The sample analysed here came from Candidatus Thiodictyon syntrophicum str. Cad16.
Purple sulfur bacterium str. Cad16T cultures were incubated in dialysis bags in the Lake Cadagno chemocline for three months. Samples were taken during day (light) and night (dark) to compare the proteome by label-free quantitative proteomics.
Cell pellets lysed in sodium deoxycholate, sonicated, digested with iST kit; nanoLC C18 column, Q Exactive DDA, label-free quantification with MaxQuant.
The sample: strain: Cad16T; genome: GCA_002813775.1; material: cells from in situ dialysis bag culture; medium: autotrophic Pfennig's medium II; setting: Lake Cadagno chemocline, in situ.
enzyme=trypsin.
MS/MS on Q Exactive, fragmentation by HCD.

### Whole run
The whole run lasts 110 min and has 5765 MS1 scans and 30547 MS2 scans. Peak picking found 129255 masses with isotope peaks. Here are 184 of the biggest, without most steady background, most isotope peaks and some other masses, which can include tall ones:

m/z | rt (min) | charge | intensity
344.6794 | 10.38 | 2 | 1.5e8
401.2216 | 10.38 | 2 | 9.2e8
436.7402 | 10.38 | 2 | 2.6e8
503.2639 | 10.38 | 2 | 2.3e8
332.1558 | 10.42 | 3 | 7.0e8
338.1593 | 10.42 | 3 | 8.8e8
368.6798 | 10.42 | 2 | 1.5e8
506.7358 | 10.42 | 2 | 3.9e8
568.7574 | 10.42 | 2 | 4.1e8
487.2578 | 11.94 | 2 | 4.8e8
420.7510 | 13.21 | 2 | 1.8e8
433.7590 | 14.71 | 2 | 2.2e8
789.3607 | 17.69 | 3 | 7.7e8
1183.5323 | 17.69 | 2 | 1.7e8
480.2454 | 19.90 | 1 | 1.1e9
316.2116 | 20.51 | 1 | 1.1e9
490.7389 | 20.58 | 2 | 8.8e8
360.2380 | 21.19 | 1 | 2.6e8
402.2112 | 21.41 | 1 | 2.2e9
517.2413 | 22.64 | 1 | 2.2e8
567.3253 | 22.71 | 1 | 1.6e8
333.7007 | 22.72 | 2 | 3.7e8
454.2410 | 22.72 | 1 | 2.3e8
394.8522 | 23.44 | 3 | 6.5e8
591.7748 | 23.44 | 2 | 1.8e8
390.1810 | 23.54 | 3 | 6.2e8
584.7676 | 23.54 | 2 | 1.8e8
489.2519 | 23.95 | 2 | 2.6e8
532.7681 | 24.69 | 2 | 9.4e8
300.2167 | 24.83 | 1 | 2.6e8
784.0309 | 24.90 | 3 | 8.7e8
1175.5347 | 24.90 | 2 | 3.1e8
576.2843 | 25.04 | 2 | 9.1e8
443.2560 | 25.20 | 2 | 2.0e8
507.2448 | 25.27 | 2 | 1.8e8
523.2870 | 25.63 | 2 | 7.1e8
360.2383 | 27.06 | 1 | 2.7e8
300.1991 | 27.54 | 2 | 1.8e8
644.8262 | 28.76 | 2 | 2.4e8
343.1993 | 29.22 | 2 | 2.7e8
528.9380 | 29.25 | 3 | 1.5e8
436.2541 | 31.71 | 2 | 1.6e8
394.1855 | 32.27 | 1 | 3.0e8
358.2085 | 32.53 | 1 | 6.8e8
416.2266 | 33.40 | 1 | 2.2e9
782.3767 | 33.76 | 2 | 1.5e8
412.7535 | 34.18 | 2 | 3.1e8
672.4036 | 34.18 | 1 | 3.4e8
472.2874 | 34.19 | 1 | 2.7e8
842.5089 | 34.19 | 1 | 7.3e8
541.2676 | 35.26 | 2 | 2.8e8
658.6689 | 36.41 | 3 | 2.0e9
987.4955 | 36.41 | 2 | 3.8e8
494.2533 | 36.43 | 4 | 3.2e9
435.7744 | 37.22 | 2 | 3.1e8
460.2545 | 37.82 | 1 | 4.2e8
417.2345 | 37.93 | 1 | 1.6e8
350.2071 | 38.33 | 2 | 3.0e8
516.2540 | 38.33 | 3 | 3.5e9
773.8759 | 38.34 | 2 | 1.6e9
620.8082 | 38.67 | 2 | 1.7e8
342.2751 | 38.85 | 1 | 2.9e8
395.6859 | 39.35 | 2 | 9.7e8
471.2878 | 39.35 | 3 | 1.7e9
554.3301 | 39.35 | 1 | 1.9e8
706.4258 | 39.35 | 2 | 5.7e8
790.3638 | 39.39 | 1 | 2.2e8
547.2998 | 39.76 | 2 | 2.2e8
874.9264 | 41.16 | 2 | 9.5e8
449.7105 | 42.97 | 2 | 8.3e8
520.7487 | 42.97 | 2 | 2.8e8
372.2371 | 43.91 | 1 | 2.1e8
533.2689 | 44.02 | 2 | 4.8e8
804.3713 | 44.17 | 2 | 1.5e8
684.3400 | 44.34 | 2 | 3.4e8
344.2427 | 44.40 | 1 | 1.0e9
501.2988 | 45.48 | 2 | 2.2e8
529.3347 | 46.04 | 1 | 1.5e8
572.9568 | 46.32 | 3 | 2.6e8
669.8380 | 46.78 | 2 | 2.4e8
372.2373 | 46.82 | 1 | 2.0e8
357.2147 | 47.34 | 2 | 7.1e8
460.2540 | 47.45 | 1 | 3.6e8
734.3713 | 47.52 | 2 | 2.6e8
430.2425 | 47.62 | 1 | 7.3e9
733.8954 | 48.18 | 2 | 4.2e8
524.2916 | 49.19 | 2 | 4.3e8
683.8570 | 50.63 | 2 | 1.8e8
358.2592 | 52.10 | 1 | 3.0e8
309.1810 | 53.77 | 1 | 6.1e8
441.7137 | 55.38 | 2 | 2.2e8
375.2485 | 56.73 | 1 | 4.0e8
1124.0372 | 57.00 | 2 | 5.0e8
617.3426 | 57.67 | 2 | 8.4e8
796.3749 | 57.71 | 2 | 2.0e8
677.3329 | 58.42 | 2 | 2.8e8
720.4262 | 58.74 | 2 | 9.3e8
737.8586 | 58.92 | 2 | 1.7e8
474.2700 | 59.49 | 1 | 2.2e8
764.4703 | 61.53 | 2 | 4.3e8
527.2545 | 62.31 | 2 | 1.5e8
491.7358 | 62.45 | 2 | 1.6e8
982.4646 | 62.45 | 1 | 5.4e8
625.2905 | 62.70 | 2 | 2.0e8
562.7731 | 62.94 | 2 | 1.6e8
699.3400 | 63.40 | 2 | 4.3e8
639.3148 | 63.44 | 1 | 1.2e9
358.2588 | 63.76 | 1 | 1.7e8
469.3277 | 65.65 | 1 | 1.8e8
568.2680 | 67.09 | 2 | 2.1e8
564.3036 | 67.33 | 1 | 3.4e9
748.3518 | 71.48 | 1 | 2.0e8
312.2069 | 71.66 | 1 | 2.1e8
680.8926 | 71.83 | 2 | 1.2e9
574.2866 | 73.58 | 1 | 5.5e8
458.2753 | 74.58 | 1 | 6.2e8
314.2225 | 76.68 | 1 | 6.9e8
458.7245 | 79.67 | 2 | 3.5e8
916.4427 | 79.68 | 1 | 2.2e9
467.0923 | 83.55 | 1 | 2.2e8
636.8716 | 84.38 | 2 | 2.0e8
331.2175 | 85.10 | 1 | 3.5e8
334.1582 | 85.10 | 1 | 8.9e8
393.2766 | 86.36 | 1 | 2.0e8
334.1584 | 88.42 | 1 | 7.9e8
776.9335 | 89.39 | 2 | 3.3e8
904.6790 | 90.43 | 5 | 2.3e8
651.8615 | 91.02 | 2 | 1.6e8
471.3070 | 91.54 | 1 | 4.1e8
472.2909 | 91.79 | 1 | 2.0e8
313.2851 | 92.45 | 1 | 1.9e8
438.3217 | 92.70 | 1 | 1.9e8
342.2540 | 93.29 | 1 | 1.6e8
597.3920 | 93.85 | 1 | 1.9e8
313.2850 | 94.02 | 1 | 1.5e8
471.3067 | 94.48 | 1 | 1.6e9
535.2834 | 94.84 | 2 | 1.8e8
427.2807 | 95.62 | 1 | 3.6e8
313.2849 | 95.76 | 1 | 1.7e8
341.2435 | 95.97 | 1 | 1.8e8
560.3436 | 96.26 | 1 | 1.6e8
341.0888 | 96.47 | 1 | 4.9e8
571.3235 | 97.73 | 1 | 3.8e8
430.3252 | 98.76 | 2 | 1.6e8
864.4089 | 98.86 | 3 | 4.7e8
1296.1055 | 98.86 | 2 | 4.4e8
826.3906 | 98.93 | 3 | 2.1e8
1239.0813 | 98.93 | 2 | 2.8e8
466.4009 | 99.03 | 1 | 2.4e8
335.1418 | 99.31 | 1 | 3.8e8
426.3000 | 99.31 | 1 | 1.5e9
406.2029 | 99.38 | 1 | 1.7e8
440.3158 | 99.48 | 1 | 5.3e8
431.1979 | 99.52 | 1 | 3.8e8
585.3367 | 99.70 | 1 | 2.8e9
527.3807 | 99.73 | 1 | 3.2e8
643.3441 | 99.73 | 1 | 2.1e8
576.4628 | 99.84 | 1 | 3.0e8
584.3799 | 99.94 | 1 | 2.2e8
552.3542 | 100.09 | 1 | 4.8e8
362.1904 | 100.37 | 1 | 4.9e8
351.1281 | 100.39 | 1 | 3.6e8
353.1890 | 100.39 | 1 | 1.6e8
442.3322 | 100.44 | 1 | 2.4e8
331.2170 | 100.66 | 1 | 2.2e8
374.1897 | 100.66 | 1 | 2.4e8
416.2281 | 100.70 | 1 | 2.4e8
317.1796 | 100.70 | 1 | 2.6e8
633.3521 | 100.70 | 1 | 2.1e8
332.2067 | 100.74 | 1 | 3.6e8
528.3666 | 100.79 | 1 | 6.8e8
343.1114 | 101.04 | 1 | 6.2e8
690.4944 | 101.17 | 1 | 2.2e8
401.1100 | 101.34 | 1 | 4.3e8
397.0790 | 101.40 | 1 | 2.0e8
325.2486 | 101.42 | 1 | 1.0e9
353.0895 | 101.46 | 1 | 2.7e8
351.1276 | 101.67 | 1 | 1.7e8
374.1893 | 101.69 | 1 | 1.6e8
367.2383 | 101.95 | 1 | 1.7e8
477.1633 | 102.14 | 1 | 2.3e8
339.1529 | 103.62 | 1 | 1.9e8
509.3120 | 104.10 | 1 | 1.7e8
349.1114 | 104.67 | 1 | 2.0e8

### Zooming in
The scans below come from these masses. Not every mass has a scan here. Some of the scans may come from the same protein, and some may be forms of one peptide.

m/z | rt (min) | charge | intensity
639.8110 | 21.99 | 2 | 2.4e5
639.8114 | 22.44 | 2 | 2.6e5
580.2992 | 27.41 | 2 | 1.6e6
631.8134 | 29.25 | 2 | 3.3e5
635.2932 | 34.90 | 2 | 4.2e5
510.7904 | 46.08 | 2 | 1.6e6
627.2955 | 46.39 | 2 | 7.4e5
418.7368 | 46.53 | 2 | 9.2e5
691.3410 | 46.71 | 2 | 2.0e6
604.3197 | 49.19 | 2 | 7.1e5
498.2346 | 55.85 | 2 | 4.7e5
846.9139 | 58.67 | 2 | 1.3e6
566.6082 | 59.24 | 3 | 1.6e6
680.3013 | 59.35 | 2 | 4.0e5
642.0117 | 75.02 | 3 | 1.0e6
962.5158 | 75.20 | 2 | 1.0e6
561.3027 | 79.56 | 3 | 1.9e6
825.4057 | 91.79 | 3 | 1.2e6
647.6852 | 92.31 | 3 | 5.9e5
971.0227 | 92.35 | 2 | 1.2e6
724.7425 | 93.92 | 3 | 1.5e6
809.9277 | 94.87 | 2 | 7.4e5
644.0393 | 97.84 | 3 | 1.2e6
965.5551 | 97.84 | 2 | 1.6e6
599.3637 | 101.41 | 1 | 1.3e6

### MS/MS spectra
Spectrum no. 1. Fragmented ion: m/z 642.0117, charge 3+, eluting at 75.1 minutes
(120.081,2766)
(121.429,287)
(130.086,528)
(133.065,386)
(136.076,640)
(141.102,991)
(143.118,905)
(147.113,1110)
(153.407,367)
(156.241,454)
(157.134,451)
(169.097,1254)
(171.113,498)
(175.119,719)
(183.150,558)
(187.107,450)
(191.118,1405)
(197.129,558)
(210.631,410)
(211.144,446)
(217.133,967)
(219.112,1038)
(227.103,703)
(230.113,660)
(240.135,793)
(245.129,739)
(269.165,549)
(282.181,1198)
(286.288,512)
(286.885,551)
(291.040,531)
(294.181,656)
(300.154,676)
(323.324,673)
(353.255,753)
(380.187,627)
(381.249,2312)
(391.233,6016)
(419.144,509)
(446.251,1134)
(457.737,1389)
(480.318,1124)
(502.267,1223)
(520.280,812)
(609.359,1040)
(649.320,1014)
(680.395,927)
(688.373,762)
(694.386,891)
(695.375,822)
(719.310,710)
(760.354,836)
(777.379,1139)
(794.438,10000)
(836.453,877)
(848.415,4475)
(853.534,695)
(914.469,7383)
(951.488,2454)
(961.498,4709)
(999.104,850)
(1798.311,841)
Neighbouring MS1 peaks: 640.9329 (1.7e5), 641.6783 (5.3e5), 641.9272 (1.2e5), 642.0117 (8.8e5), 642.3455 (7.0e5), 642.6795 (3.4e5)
Candidate sequences:
1. VPALVEANPALAQEEPFK selected as M+1, 0.90
Peak annotations:
- y1, 147.113
- y2, 294.181
- y3, 391.233
- y4, 520.280
- y5, 649.320
- y6, 777.379
- y7, 848.415
- y8, 961.498
- b2, 197.129
- b4, 381.249
- b5, 480.318
- b6, 609.359
- b7, 680.395
- b8, 794.438
- y1-NH3, 130.086
- y4-H2O, 502.267
- y6-NH3, 760.354
- y6-H2O 2+, 380.187
- a4, 353.255
- PA-CO internal, 141.102
- PA internal, 169.097
- PF-CO internal, 217.133
- EP internal, 227.103
- PF internal, 245.129
- PAL internal, 282.181
- VEA internal, 300.154
- immonium F, 120.081

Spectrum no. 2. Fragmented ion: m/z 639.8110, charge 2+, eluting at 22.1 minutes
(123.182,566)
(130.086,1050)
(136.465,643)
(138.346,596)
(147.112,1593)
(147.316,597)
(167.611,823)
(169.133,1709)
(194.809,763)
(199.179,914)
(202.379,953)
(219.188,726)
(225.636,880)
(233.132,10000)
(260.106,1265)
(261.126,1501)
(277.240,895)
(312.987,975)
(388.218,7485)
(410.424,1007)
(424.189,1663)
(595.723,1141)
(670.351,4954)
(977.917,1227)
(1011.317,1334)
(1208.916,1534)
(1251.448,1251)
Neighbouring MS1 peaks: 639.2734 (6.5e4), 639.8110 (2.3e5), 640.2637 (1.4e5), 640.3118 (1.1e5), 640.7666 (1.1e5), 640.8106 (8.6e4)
Candidate sequences:
1. M(+15.99)IYANPGQPGSK, 0.90
Peak annotations:
- y1, 147.112
- y4, 388.218
- y7, 670.351
- b2, 261.126
- b3, 424.189
- y1-NH3, 130.086
- a2, 233.132

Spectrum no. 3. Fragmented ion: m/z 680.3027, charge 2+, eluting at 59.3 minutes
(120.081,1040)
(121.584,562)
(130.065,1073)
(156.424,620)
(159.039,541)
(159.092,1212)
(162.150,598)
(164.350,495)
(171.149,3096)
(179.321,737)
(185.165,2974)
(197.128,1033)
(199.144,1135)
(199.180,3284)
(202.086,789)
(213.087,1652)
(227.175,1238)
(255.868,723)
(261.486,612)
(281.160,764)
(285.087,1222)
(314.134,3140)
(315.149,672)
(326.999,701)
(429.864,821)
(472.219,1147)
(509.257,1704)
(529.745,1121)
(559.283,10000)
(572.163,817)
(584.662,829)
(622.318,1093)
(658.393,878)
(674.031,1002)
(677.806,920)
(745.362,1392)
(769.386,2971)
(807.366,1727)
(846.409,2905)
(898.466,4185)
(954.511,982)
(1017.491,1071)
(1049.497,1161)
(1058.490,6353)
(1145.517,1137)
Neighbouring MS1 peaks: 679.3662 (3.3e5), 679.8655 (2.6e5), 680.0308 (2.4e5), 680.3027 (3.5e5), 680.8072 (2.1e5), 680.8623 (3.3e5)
Candidate sequences:
1. WDPDTWPSEAR, 0.90
Peak annotations:
- y5, 559.283
- y6, 745.362
- y7, 846.409
- y9, 1058.490
- y9 2+, 529.745
- y8-H2O 2+, 472.219
- PDT internal, 314.134
- immonium W, 159.092

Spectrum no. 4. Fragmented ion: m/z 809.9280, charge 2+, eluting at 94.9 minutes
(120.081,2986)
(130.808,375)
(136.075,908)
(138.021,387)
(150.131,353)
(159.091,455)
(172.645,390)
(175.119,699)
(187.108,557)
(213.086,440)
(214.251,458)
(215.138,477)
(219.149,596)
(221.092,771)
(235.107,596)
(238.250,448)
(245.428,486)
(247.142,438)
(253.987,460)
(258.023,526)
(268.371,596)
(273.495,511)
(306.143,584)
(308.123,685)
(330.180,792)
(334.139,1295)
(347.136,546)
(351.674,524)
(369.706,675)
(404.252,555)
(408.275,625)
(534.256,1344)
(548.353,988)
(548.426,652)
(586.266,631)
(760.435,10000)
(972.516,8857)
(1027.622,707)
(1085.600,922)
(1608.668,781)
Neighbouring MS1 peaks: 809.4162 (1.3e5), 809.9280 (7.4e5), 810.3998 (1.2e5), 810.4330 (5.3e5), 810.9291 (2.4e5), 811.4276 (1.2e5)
Candidate sequences:
1. LSFADLPDPDLFIR, 0.90
Peak annotations:
- y1, 175.119
- y4, 548.353
- y6, 760.435
- y8, 972.516
- y9, 1085.600
- b5, 534.256
- b3-H2O, 330.180
- PD internal, 213.086
- SF internal, 235.107
- SFA internal, 306.143
- FAD internal, 334.139
- immonium F, 120.081

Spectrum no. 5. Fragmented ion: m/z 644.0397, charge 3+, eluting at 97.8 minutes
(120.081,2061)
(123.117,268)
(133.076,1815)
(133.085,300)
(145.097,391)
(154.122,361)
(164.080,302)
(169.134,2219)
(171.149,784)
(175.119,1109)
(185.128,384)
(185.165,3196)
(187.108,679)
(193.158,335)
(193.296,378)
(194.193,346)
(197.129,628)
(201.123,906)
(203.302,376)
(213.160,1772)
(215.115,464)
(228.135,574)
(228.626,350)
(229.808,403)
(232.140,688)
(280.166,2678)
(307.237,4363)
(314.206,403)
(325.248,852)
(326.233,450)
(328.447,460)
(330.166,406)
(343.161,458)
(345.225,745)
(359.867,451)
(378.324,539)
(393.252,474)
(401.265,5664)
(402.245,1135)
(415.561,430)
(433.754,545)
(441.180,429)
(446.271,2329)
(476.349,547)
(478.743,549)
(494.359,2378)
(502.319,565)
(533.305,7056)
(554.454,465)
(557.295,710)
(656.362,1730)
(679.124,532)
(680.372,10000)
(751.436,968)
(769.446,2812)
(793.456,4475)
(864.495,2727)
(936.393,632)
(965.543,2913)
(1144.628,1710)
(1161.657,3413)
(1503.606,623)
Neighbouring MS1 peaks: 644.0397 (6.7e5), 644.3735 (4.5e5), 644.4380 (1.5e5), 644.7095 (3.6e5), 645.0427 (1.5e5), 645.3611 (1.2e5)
Candidate sequences:
1. VLTDLNLPVTALFSTLGR, 0.99
Peak annotations:
- y1, 175.119
- y2, 232.140
- y3, 345.225
- y4, 446.271
- y5, 533.305
- y6, 680.372
- y7, 793.456
- y8, 864.495
- y9, 965.543
- y11, 1161.657
- y14 2+, 751.436
- b2, 213.160
- b3, 314.206
- b6, 656.362
- b7, 769.446
- y2-NH3, 215.115
- y11-NH3, 1144.628
- a2, 185.165
- PV-CO internal, 169.134
- AL internal, 185.128
- PV internal, 197.129
- VT internal, 201.123
- LN internal, 228.135
- LTD internal, 330.166
- DLN internal, 343.161
- immonium F, 120.081

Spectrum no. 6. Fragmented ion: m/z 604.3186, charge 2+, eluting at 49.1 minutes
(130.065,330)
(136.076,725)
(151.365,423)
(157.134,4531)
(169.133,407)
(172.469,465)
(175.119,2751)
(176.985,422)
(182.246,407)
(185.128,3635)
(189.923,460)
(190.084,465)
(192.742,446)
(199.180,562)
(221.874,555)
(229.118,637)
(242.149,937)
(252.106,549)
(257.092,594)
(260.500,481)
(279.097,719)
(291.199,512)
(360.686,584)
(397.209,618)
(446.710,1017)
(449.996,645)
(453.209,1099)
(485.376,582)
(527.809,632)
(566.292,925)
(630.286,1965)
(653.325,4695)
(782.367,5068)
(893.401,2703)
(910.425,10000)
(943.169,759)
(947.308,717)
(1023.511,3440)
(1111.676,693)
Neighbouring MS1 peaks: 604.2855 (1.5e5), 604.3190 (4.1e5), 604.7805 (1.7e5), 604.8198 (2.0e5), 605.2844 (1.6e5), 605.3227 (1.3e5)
Candidate sequences:
1. ALIQESIYDR, 0.99
Peak annotations:
- y1, 175.119
- y3, 453.209
- y4, 566.292
- y5, 653.325
- y6, 782.367
- y7, 910.425
- y8, 1023.511
- b2, 185.128
- y7-NH3, 893.401
- y7-H2O 2+, 446.710
- a2, 157.134
- IQ internal, 242.149
- YD internal, 279.097
- immonium Y, 136.076

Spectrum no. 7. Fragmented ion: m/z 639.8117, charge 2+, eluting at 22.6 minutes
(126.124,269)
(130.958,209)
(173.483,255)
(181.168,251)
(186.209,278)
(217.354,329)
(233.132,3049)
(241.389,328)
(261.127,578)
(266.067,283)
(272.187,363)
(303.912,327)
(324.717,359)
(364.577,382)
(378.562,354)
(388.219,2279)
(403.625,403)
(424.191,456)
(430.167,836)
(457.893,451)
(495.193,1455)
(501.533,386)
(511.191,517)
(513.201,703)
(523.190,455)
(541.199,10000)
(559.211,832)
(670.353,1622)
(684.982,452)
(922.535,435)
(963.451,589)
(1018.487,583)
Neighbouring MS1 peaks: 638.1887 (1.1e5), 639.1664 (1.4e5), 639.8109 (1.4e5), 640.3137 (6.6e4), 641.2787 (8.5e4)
The same precursor as scan 2. Shared peaks include scan 2's b2, b3, y4 and y7.
Candidate sequences:
1. M(+15.99)IYANPGQPGSK, 0.90
Peak annotations:
- y4, 388.219
- y7, 670.353
- y10, 1018.487
- b2, 261.127
- b3, 424.191
- a2, 233.132

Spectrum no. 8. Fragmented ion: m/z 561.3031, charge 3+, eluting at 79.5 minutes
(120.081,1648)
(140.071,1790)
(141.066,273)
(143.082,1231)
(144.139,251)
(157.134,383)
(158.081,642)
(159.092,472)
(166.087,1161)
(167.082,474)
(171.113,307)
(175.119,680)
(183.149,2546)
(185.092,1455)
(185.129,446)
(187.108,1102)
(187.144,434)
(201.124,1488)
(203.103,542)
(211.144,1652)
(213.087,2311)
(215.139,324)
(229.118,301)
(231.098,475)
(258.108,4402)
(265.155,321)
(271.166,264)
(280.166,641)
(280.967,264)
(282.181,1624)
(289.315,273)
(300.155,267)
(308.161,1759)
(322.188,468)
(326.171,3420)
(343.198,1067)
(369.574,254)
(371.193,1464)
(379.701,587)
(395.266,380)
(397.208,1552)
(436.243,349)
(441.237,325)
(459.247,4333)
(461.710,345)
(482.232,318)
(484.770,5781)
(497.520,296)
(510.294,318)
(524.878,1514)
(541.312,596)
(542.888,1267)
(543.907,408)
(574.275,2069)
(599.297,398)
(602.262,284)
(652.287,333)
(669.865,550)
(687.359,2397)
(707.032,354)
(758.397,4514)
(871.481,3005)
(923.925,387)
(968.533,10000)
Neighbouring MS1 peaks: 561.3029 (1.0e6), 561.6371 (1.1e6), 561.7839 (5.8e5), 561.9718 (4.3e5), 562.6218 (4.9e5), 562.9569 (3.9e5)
Candidate sequences:
1. ETLAADLPLAIDHFR, 0.99
Peak annotations:
- y1, 175.119
- y2, 322.188
- y3, 459.247
- y4, 574.275
- y5, 687.359
- y6, 758.397
- y6 2+, 379.701
- y7, 871.481
- y7 2+, 436.243
- y8, 968.533
- y8 2+, 484.770
- y9 2+, 541.312
- y12 2+, 669.865
- b2, 231.098
- y3-H2O, 441.237
- b2-H2O, 213.087
- b3-H2O, 326.171
- b4-H2O, 397.208
- a2, 203.103
- AA internal, 143.082
- LA-CO internal, 157.134
- LP-CO internal, 183.149
- LA internal, 185.129
- TL-CO internal, 187.144
- DL-CO internal, 201.124
- LP internal, 211.144
- TL internal, 215.139
- DL internal, 229.118
- AAD internal, 258.108
- PLA internal, 282.181
- ADL internal, 300.155
- LAAD internal, 371.193
- LPLA internal, 395.266
- PLAID internal, 510.294
- immonium F, 120.081

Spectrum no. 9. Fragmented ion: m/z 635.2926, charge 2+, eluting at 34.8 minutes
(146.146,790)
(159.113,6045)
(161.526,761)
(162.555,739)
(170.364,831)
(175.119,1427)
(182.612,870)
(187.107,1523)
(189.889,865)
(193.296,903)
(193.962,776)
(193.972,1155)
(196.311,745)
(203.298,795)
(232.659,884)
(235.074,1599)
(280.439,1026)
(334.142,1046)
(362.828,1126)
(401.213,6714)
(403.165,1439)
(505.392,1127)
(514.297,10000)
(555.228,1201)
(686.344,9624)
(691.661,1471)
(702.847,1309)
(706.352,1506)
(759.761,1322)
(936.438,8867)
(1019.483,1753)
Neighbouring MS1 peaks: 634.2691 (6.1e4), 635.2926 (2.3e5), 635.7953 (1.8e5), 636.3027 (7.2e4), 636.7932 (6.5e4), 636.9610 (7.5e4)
Candidate sequences:
1. SVM(+15.99)SYGDIPER, 0.99
Peak annotations:
- y1, 175.119
- y3, 401.213
- y4, 514.297
- y6, 686.344
- y8, 936.438
- b2, 187.107
- b3, 334.142
- y9-CH4SO, 1019.483
- b4-H2O, 403.165
- a2, 159.113
- M(+15.99)S internal, 235.074

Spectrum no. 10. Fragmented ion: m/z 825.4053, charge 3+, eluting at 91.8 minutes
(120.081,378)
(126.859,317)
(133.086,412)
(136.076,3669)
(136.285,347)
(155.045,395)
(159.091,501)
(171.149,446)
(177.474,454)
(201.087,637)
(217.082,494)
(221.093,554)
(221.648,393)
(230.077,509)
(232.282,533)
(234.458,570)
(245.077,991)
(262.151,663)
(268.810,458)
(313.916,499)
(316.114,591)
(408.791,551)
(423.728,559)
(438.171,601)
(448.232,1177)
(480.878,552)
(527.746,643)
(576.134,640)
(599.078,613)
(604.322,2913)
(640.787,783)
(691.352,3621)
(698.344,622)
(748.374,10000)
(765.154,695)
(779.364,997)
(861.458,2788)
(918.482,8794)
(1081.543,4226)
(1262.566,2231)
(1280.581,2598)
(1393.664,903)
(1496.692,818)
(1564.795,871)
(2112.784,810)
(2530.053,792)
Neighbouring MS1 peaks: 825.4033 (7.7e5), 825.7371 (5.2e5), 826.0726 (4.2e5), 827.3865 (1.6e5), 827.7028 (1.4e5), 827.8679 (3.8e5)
Candidate sequences:
1. DEAEALHLANDTLYGLGSGVWSR, 0.99
Peak annotations:
- y2, 262.151
- y3, 448.232
- y5, 604.322
- y6, 691.352
- y7, 748.374
- y8, 861.458
- y9, 918.482
- y10, 1081.543
- b2, 245.077
- b3, 316.114
- b12, 1280.581
- b12 2+, 640.787
- b13, 1393.664
- b12-H2O, 1262.566
- a2, 217.082
- EA internal, 201.087
- YG internal, 221.093
- ND internal, 230.077
- immonium Y, 136.076
- immonium W, 159.091

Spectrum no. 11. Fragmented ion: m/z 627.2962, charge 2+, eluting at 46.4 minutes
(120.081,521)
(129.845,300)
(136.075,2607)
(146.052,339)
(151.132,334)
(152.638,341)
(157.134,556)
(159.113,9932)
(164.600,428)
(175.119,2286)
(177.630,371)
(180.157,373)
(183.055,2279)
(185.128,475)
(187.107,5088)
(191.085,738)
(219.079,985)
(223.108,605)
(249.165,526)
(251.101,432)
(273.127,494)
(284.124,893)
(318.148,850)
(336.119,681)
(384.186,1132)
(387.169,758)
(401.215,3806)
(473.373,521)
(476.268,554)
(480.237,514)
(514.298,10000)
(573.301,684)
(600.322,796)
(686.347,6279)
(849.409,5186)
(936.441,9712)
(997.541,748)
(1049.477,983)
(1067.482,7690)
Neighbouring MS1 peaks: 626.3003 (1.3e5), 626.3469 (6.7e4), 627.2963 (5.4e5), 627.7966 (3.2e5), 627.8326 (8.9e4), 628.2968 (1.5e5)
Relative to scan 9, this peptide measures about 15.99 Da lighter. Shared peaks include that scan's b2, y1, y3, y4, y6 and y8. Moved by the same mass: that scan's b3 to 318.148.
Candidate sequences:
1. SVMSYGDIPER, 0.99
Peak annotations:
- y1, 175.119
- y3, 401.215
- y4, 514.298
- y6, 686.347
- y7, 849.409
- y8, 936.441
- y9, 1067.482
- b2, 187.107
- b3, 318.148
- y3-NH3, 384.186
- y9-H2O, 1049.477
- b4-H2O, 387.169
- a2, 159.113
- MS-CO internal, 191.085
- MS internal, 219.079
- SY-CO internal, 223.108
- SY internal, 251.101
- YGD internal, 336.119
- immonium Y, 136.075

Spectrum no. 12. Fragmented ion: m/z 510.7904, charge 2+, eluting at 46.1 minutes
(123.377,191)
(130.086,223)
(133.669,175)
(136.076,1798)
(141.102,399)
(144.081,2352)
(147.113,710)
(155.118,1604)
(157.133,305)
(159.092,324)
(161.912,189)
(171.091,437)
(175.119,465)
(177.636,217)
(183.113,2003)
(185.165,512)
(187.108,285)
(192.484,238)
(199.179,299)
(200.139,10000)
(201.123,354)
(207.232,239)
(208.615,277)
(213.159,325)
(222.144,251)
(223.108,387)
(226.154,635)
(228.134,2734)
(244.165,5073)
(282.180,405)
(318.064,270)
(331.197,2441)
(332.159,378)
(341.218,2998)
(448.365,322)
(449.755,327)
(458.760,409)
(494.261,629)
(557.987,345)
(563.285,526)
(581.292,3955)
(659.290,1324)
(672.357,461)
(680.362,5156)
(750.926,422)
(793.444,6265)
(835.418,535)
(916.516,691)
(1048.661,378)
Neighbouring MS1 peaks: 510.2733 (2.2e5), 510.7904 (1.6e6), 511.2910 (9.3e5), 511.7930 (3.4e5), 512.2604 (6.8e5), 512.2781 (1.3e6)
Candidate sequences:
1. NLLVSYSPK, 0.99
Peak annotations:
- y1, 147.113
- y2, 244.165
- y3, 331.197
- y4, 494.261
- y5, 581.292
- y6, 680.362
- y7, 793.444
- b2, 228.134
- b3, 341.218
- y1-NH3, 130.086
- y2-H2O, 226.154
- y5-H2O, 563.285
- a2, 200.139
- LV-CO internal, 185.165
- VS internal, 187.108
- LV internal, 213.159
- immonium Y, 136.076

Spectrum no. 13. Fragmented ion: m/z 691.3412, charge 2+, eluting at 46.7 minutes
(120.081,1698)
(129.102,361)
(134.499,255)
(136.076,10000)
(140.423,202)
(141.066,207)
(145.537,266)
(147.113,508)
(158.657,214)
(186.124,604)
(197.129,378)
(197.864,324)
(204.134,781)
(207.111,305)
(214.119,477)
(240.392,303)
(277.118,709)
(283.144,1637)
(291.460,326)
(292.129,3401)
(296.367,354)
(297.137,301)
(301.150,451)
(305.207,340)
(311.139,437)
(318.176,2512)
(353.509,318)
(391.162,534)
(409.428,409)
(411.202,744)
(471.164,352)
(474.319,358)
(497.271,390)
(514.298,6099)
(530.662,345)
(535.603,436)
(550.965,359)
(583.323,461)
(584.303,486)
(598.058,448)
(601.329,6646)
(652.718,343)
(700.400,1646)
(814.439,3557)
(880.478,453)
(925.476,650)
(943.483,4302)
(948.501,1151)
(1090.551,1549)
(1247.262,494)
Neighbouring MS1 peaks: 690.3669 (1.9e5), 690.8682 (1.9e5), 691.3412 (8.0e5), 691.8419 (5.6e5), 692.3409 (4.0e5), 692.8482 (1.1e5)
Candidate sequences:
1. GAYFENVSPVNGK, 0.99
Peak annotations:
- y1, 147.113
- y2, 204.134
- y3, 318.176
- y5, 514.298
- y6, 601.329
- y7, 700.400
- y8, 814.439
- y9, 943.483
- y10, 1090.551
- b3, 292.129
- y1-H2O, 129.102
- y2-H2O, 186.124
- y3-NH3, 301.150
- y5-NH3, 497.271
- y6-H2O, 583.323
- y6-NH3, 584.303
- y9-H2O, 925.476
- PV internal, 197.129
- NV internal, 214.119
- FE internal, 277.118
- YF-CO internal, 283.144
- YF internal, 311.139
- FEN internal, 391.162
- immonium F, 120.081
- immonium Y, 136.076

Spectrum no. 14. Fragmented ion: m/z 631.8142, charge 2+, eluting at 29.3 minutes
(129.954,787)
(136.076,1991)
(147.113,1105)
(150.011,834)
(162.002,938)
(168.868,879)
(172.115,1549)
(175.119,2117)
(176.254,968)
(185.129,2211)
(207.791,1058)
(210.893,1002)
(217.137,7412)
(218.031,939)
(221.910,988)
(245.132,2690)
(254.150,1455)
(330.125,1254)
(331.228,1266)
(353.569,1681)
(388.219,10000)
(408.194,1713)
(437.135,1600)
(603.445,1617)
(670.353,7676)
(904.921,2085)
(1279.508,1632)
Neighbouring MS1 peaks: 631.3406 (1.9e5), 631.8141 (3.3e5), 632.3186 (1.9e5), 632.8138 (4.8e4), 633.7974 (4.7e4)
Relative to scan 2, the neutral mass is about 15.99 Da lighter. Recurring here: scan 2's y1, y4 and y7. Shifted by that mass: scan 2's b2 to 245.132, b3 to 408.194.
Candidate sequences:
1. MIYANPGQPGSK, 0.90
Peak annotations:
- y1, 147.113
- y4, 388.219
- y7, 670.353
- b2, 245.132
- b3, 408.194
- a2, 217.137
- immonium Y, 136.076

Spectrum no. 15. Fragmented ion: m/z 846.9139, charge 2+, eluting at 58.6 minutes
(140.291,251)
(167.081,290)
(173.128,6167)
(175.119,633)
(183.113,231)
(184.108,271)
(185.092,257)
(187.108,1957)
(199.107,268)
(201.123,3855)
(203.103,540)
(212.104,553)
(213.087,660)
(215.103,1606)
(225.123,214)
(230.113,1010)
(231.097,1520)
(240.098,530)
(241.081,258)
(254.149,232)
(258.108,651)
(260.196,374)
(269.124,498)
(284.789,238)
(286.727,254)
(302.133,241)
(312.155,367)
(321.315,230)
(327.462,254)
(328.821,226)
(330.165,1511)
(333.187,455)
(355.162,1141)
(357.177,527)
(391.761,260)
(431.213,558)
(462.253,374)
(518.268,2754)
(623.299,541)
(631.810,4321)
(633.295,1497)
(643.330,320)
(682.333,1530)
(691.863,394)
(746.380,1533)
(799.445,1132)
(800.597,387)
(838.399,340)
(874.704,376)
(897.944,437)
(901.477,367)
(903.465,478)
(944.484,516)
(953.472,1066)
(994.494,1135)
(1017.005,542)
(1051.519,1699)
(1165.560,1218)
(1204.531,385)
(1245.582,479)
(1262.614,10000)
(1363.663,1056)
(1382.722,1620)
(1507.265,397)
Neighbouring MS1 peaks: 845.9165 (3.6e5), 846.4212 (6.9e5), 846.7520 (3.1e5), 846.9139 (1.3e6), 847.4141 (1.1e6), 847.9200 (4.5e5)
Candidate sequences:
1. SIETPNGFTLDNAGTR, 0.99
Peak annotations:
- y1, 175.119
- y3, 333.187
- y5, 518.268
- y6, 633.295
- y7, 746.380
- y9, 994.494
- y10, 1051.519
- y11, 1165.560
- y12, 1262.614
- y12 2+, 631.810
- y13, 1363.663
- y13 2+, 682.333
- b2, 201.123
- b3, 330.165
- b4, 431.213
- y12-NH3, 1245.582
- y12-NH3 2+, 623.299
- b2-H2O, 183.113
- b3-H2O, 312.155
- a2, 173.128
- precursor-NH3 2+, 838.399
- PN-CO internal, 184.108
- TP internal, 199.107
- ET-CO internal, 203.103
- PN internal, 212.104
- ET-H2O internal, 213.087
- AGT internal, 230.113
- ET internal, 231.097
- PNG internal, 269.124

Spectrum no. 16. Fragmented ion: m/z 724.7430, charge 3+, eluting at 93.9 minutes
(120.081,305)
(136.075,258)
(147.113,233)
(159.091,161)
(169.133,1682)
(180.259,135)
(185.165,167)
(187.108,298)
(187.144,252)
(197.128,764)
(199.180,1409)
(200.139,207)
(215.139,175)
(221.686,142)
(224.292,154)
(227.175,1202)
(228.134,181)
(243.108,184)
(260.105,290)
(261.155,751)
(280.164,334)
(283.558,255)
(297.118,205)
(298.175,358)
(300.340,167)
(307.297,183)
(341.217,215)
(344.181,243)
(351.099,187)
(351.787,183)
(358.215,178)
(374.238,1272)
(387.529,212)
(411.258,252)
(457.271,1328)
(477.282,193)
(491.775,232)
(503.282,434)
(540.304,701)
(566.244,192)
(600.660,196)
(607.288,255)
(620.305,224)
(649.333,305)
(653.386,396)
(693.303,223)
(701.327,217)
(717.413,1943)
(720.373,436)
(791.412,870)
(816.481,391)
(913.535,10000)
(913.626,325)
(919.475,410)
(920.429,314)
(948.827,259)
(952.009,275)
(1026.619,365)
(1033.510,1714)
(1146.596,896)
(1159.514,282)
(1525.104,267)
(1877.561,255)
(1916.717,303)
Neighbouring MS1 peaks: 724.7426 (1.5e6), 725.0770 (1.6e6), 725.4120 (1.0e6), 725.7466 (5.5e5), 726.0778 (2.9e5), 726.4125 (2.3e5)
Candidate sequences:
1. LIMQYAAQNLIPVTLELGGK, 0.99
Peak annotations:
- y1, 147.113
- y3, 261.155
- y4, 374.238
- y5, 503.282
- y7, 717.413
- y8, 816.481
- y9, 913.535
- y9 2+, 457.271
- y10, 1026.619
- b2, 227.175
- b3, 358.215
- b5, 649.333
- b6, 720.373
- b7, 791.412
- b8, 919.475
- b9, 1033.510
- b10, 1146.596
- y2-NH3, 187.108
- a2, 199.180
- PV-CO internal, 169.133
- TL-CO internal, 187.144
- PV internal, 197.128
- NL-CO internal, 200.139
- TL internal, 215.139
- NL internal, 228.134
- QN internal, 243.108
- MQ internal, 260.105
- PVT-H2O internal, 280.164
- PVT internal, 298.175
- NLI internal, 341.217
- TLE internal, 344.181
- IPVT internal, 411.258
- PVTLE internal, 540.304
- PVTLEL internal, 653.386
- immonium Y, 136.075

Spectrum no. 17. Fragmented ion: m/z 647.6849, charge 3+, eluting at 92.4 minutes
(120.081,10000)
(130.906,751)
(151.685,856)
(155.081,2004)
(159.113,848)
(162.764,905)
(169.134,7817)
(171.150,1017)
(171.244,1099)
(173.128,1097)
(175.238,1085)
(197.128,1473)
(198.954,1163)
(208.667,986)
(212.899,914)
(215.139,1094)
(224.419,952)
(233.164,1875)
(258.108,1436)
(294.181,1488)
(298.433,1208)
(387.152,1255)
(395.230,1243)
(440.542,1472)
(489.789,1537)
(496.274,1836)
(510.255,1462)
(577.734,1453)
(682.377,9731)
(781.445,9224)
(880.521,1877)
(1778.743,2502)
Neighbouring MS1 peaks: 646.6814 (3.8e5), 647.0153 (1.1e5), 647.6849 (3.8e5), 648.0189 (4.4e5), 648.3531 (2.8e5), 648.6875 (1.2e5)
Candidate sequences:
1. IFQEEIFGPVVSVTTFK, 0.90
Peak annotations:
- y2, 294.181
- y3, 395.230
- y4, 496.274
- y6, 682.377
- y7, 781.445
- y8, 880.521
- a2, 233.164
- GP internal, 155.081
- PV-CO internal, 169.134
- PV internal, 197.128
- QE internal, 258.108
- QEE internal, 387.152
- immonium F, 120.081

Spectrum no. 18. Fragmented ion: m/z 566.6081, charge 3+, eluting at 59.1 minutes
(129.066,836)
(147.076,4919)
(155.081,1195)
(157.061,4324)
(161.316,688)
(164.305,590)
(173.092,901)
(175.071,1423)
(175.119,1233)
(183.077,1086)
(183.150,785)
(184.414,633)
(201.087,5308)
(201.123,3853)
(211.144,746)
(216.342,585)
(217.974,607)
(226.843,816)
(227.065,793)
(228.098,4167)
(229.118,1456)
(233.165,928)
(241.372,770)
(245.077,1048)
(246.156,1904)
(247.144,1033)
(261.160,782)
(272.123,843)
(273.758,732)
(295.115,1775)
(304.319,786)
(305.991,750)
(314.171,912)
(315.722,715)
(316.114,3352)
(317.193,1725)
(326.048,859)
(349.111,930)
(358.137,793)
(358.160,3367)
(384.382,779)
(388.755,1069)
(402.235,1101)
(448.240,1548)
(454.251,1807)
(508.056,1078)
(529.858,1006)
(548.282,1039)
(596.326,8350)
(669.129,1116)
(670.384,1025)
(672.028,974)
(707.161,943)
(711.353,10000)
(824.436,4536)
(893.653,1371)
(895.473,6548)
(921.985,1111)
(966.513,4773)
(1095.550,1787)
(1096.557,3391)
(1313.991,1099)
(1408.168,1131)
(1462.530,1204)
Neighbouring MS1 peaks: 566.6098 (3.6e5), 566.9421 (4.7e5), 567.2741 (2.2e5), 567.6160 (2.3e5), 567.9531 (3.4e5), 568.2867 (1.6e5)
Candidate sequences:
1. SSAEDIEAALDAAHAAR, 0.99
Peak annotations:
- y1, 175.119
- y2, 246.156
- y3, 317.193
- y4, 454.251
- y6, 596.326
- y7, 711.353
- y8, 824.436
- y9, 895.473
- y9 2+, 448.240
- y10, 966.513
- y11, 1095.550
- y11 2+, 548.282
- b2, 175.071
- b2-H2O, 157.061
- b3-H2O, 228.098
- a2, 147.076
- AE-CO internal, 173.092
- AE-H2O internal, 183.077
- AE internal, 201.087
- DI-CO internal, 201.123
- ED-H2O internal, 227.065
- DI internal, 229.118
- ED internal, 245.077
- EAA internal, 272.123
- IEA internal, 314.171
- AED internal, 316.114
- EDI internal, 358.160

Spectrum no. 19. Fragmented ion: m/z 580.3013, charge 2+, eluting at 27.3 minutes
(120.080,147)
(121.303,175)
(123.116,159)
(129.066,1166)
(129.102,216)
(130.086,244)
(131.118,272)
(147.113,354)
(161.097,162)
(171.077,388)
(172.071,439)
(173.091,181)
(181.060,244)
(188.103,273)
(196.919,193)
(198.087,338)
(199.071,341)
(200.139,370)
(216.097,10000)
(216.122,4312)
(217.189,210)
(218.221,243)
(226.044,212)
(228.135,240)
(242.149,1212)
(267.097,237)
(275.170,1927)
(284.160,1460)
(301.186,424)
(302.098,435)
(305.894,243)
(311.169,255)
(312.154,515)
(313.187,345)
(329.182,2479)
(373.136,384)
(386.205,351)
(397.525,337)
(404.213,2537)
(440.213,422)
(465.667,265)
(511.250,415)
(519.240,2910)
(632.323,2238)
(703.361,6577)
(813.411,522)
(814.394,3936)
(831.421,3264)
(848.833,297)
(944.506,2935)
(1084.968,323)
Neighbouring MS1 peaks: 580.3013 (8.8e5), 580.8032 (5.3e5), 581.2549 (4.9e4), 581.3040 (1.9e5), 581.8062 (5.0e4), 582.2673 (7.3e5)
Candidate sequences:
1. TNIQAIDEGAK, 0.99
Peak annotations:
- y1, 147.113
- y3, 275.170
- y4, 404.213
- y5, 519.240
- y6, 632.323
- y7, 703.361
- y8, 831.421
- y9, 944.506
- b2, 216.097
- b3, 329.182
- y1-H2O, 129.102
- y1-NH3, 130.086
- y2-H2O, 200.139
- y4-H2O, 386.205
- y8-H2O, 813.411
- y8-NH3, 814.394
- b2-H2O, 198.087
- b2-NH3, 199.071
- b3-H2O, 311.169
- b3-NH3, 312.154
- b4-NH3, 440.213
- b5-NH3, 511.250
- a2, 188.103
- a3, 301.186
- GA internal, 129.066
- NI internal, 228.135
- IQ internal, 242.149
- DEG internal, 302.098
- IQA internal, 313.187
- DEGA internal, 373.136

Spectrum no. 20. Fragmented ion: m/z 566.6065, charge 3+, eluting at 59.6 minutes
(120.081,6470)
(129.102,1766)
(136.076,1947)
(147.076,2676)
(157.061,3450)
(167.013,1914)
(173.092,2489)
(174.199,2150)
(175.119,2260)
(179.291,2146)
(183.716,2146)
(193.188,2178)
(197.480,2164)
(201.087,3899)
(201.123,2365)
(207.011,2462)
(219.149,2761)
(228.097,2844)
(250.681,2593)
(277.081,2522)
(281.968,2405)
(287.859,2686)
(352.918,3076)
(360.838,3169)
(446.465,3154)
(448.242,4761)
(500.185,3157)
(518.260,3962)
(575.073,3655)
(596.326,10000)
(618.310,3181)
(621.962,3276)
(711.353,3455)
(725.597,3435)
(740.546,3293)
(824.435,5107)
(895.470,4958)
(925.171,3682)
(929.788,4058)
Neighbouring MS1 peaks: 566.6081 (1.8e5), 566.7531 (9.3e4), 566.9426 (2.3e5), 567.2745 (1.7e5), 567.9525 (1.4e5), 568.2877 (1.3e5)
Same precursor as scan 18. The peaks in common include scan 18's y1, y6, y7, y8, y9 and y9 2+.
Candidate sequences:
1. SSAEDIEAALDAAHAAR, 0.90
Peak annotations:
- y1, 175.119
- y6, 596.326
- y7, 711.353
- y8, 824.435
- y9, 895.470
- y9 2+, 448.242
- b2-H2O, 157.061
- b3-H2O, 228.097
- a2, 147.076

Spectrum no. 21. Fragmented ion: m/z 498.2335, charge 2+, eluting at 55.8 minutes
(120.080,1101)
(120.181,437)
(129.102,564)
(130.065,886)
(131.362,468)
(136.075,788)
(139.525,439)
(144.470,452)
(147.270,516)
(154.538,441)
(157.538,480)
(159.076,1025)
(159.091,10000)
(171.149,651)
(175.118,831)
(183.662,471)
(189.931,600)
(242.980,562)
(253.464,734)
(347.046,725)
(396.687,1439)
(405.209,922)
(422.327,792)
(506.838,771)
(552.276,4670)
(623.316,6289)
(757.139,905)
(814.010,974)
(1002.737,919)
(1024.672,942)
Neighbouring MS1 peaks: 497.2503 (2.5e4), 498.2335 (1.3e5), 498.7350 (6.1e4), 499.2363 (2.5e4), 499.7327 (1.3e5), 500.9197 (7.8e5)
Candidate sequences:
1. DAWAFTER, 0.98
Peak annotations:
- y1, 175.118
- y3, 405.209
- y4, 552.276
- y5, 623.316
- y6-NH3 2+, 396.687
- a2, 159.076
- immonium F, 120.080
- immonium W, 159.091

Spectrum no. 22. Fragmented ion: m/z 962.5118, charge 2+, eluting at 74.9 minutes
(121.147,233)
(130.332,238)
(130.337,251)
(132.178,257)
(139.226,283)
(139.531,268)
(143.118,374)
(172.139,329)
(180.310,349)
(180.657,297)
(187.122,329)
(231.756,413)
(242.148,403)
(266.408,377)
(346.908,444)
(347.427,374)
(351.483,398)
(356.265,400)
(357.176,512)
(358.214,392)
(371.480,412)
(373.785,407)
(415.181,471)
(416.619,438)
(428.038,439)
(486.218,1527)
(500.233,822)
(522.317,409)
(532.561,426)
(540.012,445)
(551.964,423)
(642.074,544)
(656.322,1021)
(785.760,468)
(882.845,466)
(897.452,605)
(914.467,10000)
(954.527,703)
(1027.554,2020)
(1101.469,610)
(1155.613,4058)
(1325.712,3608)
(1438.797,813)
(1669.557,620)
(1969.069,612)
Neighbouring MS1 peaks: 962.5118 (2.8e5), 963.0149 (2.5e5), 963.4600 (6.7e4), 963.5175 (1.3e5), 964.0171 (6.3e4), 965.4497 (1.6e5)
Candidate sequences:
1. AVEDALGIQIPENANTIR, 0.90
Peak annotations:
- y8, 914.467
- y9, 1027.554
- y10, 1155.613
- y12, 1325.712
- y13, 1438.797
- b4, 415.181
- b5, 486.218
- b7, 656.322
- a2, 143.118
- IQ internal, 242.148
- DALG internal, 357.176

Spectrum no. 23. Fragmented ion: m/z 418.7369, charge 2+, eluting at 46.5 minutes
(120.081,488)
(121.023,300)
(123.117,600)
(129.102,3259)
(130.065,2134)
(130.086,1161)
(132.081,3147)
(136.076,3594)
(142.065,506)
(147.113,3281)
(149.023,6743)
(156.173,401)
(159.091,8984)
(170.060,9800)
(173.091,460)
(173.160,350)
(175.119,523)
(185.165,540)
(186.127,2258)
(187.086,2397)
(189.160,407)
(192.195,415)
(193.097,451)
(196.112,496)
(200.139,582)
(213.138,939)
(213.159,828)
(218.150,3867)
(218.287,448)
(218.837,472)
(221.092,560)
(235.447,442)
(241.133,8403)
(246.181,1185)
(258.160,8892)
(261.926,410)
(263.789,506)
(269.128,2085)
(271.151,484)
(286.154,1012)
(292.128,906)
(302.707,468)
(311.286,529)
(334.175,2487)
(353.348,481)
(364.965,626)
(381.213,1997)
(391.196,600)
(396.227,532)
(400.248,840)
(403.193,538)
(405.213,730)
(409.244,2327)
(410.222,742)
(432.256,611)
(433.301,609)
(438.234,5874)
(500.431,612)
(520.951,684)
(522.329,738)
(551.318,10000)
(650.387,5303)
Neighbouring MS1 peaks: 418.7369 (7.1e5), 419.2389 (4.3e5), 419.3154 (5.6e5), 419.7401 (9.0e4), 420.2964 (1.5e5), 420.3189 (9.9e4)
Candidate sequences:
1. WVIGYAK, 0.99
Peak annotations:
- y1, 147.113
- y2, 218.150
- y3, 381.213
- y4, 438.234
- y5, 551.318
- y6, 650.387
- b2, 286.154
- y1-H2O, 129.102
- y1-NH3, 130.086
- y2-H2O, 200.139
- a2, 258.160
- precursor-NH3 2+, 410.222
- VI-CO internal, 185.165
- GY-CO internal, 193.097
- VI internal, 213.159
- GY internal, 221.092
- GYA internal, 292.128
- IGY internal, 334.175
- IGYA internal, 405.213
- immonium Y, 136.076
- immonium W, 159.091

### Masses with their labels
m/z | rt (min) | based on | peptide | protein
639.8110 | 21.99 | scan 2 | M(+15.99)IYANPGQPGSK | Aldehyde dehydrogenase (A0A2K8U8X9)
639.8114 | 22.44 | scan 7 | M(+15.99)IYANPGQPGSK | Aldehyde dehydrogenase (A0A2K8U8X9)
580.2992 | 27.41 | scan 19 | TNIQAIDEGAK | Uptake hydrogenase large subunit (A0A2K8UFX1)
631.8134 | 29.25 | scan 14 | MIYANPGQPGSK | Aldehyde dehydrogenase (A0A2K8U8X9)
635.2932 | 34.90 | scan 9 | SVM(+15.99)SYGDIPER | Uptake hydrogenase large subunit (A0A2K8UFX1)
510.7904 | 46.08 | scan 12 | NLLVSYSPK | Aldehyde dehydrogenase (A0A2K8U8X9)
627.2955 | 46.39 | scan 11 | SVMSYGDIPER | Uptake hydrogenase large subunit (A0A2K8UFX1)
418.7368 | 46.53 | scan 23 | WVIGYAK | Uptake hydrogenase large subunit (A0A2K8UFX1)
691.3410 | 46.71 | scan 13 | GAYFENVSPVNGK | Aldehyde dehydrogenase (A0A2K8U8X9)
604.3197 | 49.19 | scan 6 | ALIQESIYDR | Aldehyde dehydrogenase (A0A2K8U8X9)
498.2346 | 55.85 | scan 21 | DAWAFTER | Uptake hydrogenase large subunit (A0A2K8UFX1)
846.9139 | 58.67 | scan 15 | SIETPNGFTLDNAGTR | Uptake hydrogenase large subunit (A0A2K8UFX1)
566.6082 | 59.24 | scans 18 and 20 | SSAEDIEAALDAAHAAR | Aldehyde dehydrogenase (A0A2K8U8X9)
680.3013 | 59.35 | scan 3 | WDPDTWPSEAR | Uptake hydrogenase large subunit (A0A2K8UFX1)
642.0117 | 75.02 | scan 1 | VPALVEANPALAQEEPFK selected as M+1 | HAD family hydrolase (A0A2K8UAN8)
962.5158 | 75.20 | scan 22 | AVEDALGIQIPENANTIR | Uptake hydrogenase large subunit (A0A2K8UFX1)
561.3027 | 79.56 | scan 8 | ETLAADLPLAIDHFR | Aldehyde dehydrogenase (A0A2K8U8X9)
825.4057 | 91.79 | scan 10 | DEAEALHLANDTLYGLGSGVWSR | Aldehyde dehydrogenase (A0A2K8U8X9)
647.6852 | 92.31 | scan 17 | IFQEEIFGPVVSVTTFK | Aldehyde dehydrogenase (A0A2K8U8X9)
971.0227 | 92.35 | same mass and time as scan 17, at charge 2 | IFQEEIFGPVVSVTTFK | Aldehyde dehydrogenase (A0A2K8U8X9)
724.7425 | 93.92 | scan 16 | LIMQYAAQNLIPVTLELGGK | Aldehyde dehydrogenase (A0A2K8U8X9)
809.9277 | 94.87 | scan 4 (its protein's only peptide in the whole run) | LSFADLPDPDLFIR | uppS (rests on one peptide)
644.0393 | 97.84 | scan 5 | VLTDLNLPVTALFSTLGR | Uptake hydrogenase large subunit (A0A2K8UFX1)
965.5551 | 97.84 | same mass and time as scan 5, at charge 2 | VLTDLNLPVTALFSTLGR | Uptake hydrogenase large subunit (A0A2K8UFX1)
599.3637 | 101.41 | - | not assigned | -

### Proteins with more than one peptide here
- Scans 2, 6, 7, 8, 10, 12, 13, 14, 16, 17, 18 and 20: 9 peptides of Aldehyde dehydrogenase (THSYN_11365, A0A2K8U8X9, Candidatus Thiodictyon). These scans cover residues 1-12, 33-45, 53-69, 112-126, 247-266, 307-316, 398-437 and 493-501 of its 506 residues.
- Scans 3, 5, 9, 11, 15, 19, 21, 22 and 23: 8 peptides of Uptake hydrogenase large subunit (THSYN_28235, A0A2K8UFX1, Candidatus Thiodictyon). These scans cover residues 2-17, 66-73, 89-106, 298-308, 383-393, 415-421, 433-450 and 489-499 of its 596 residues.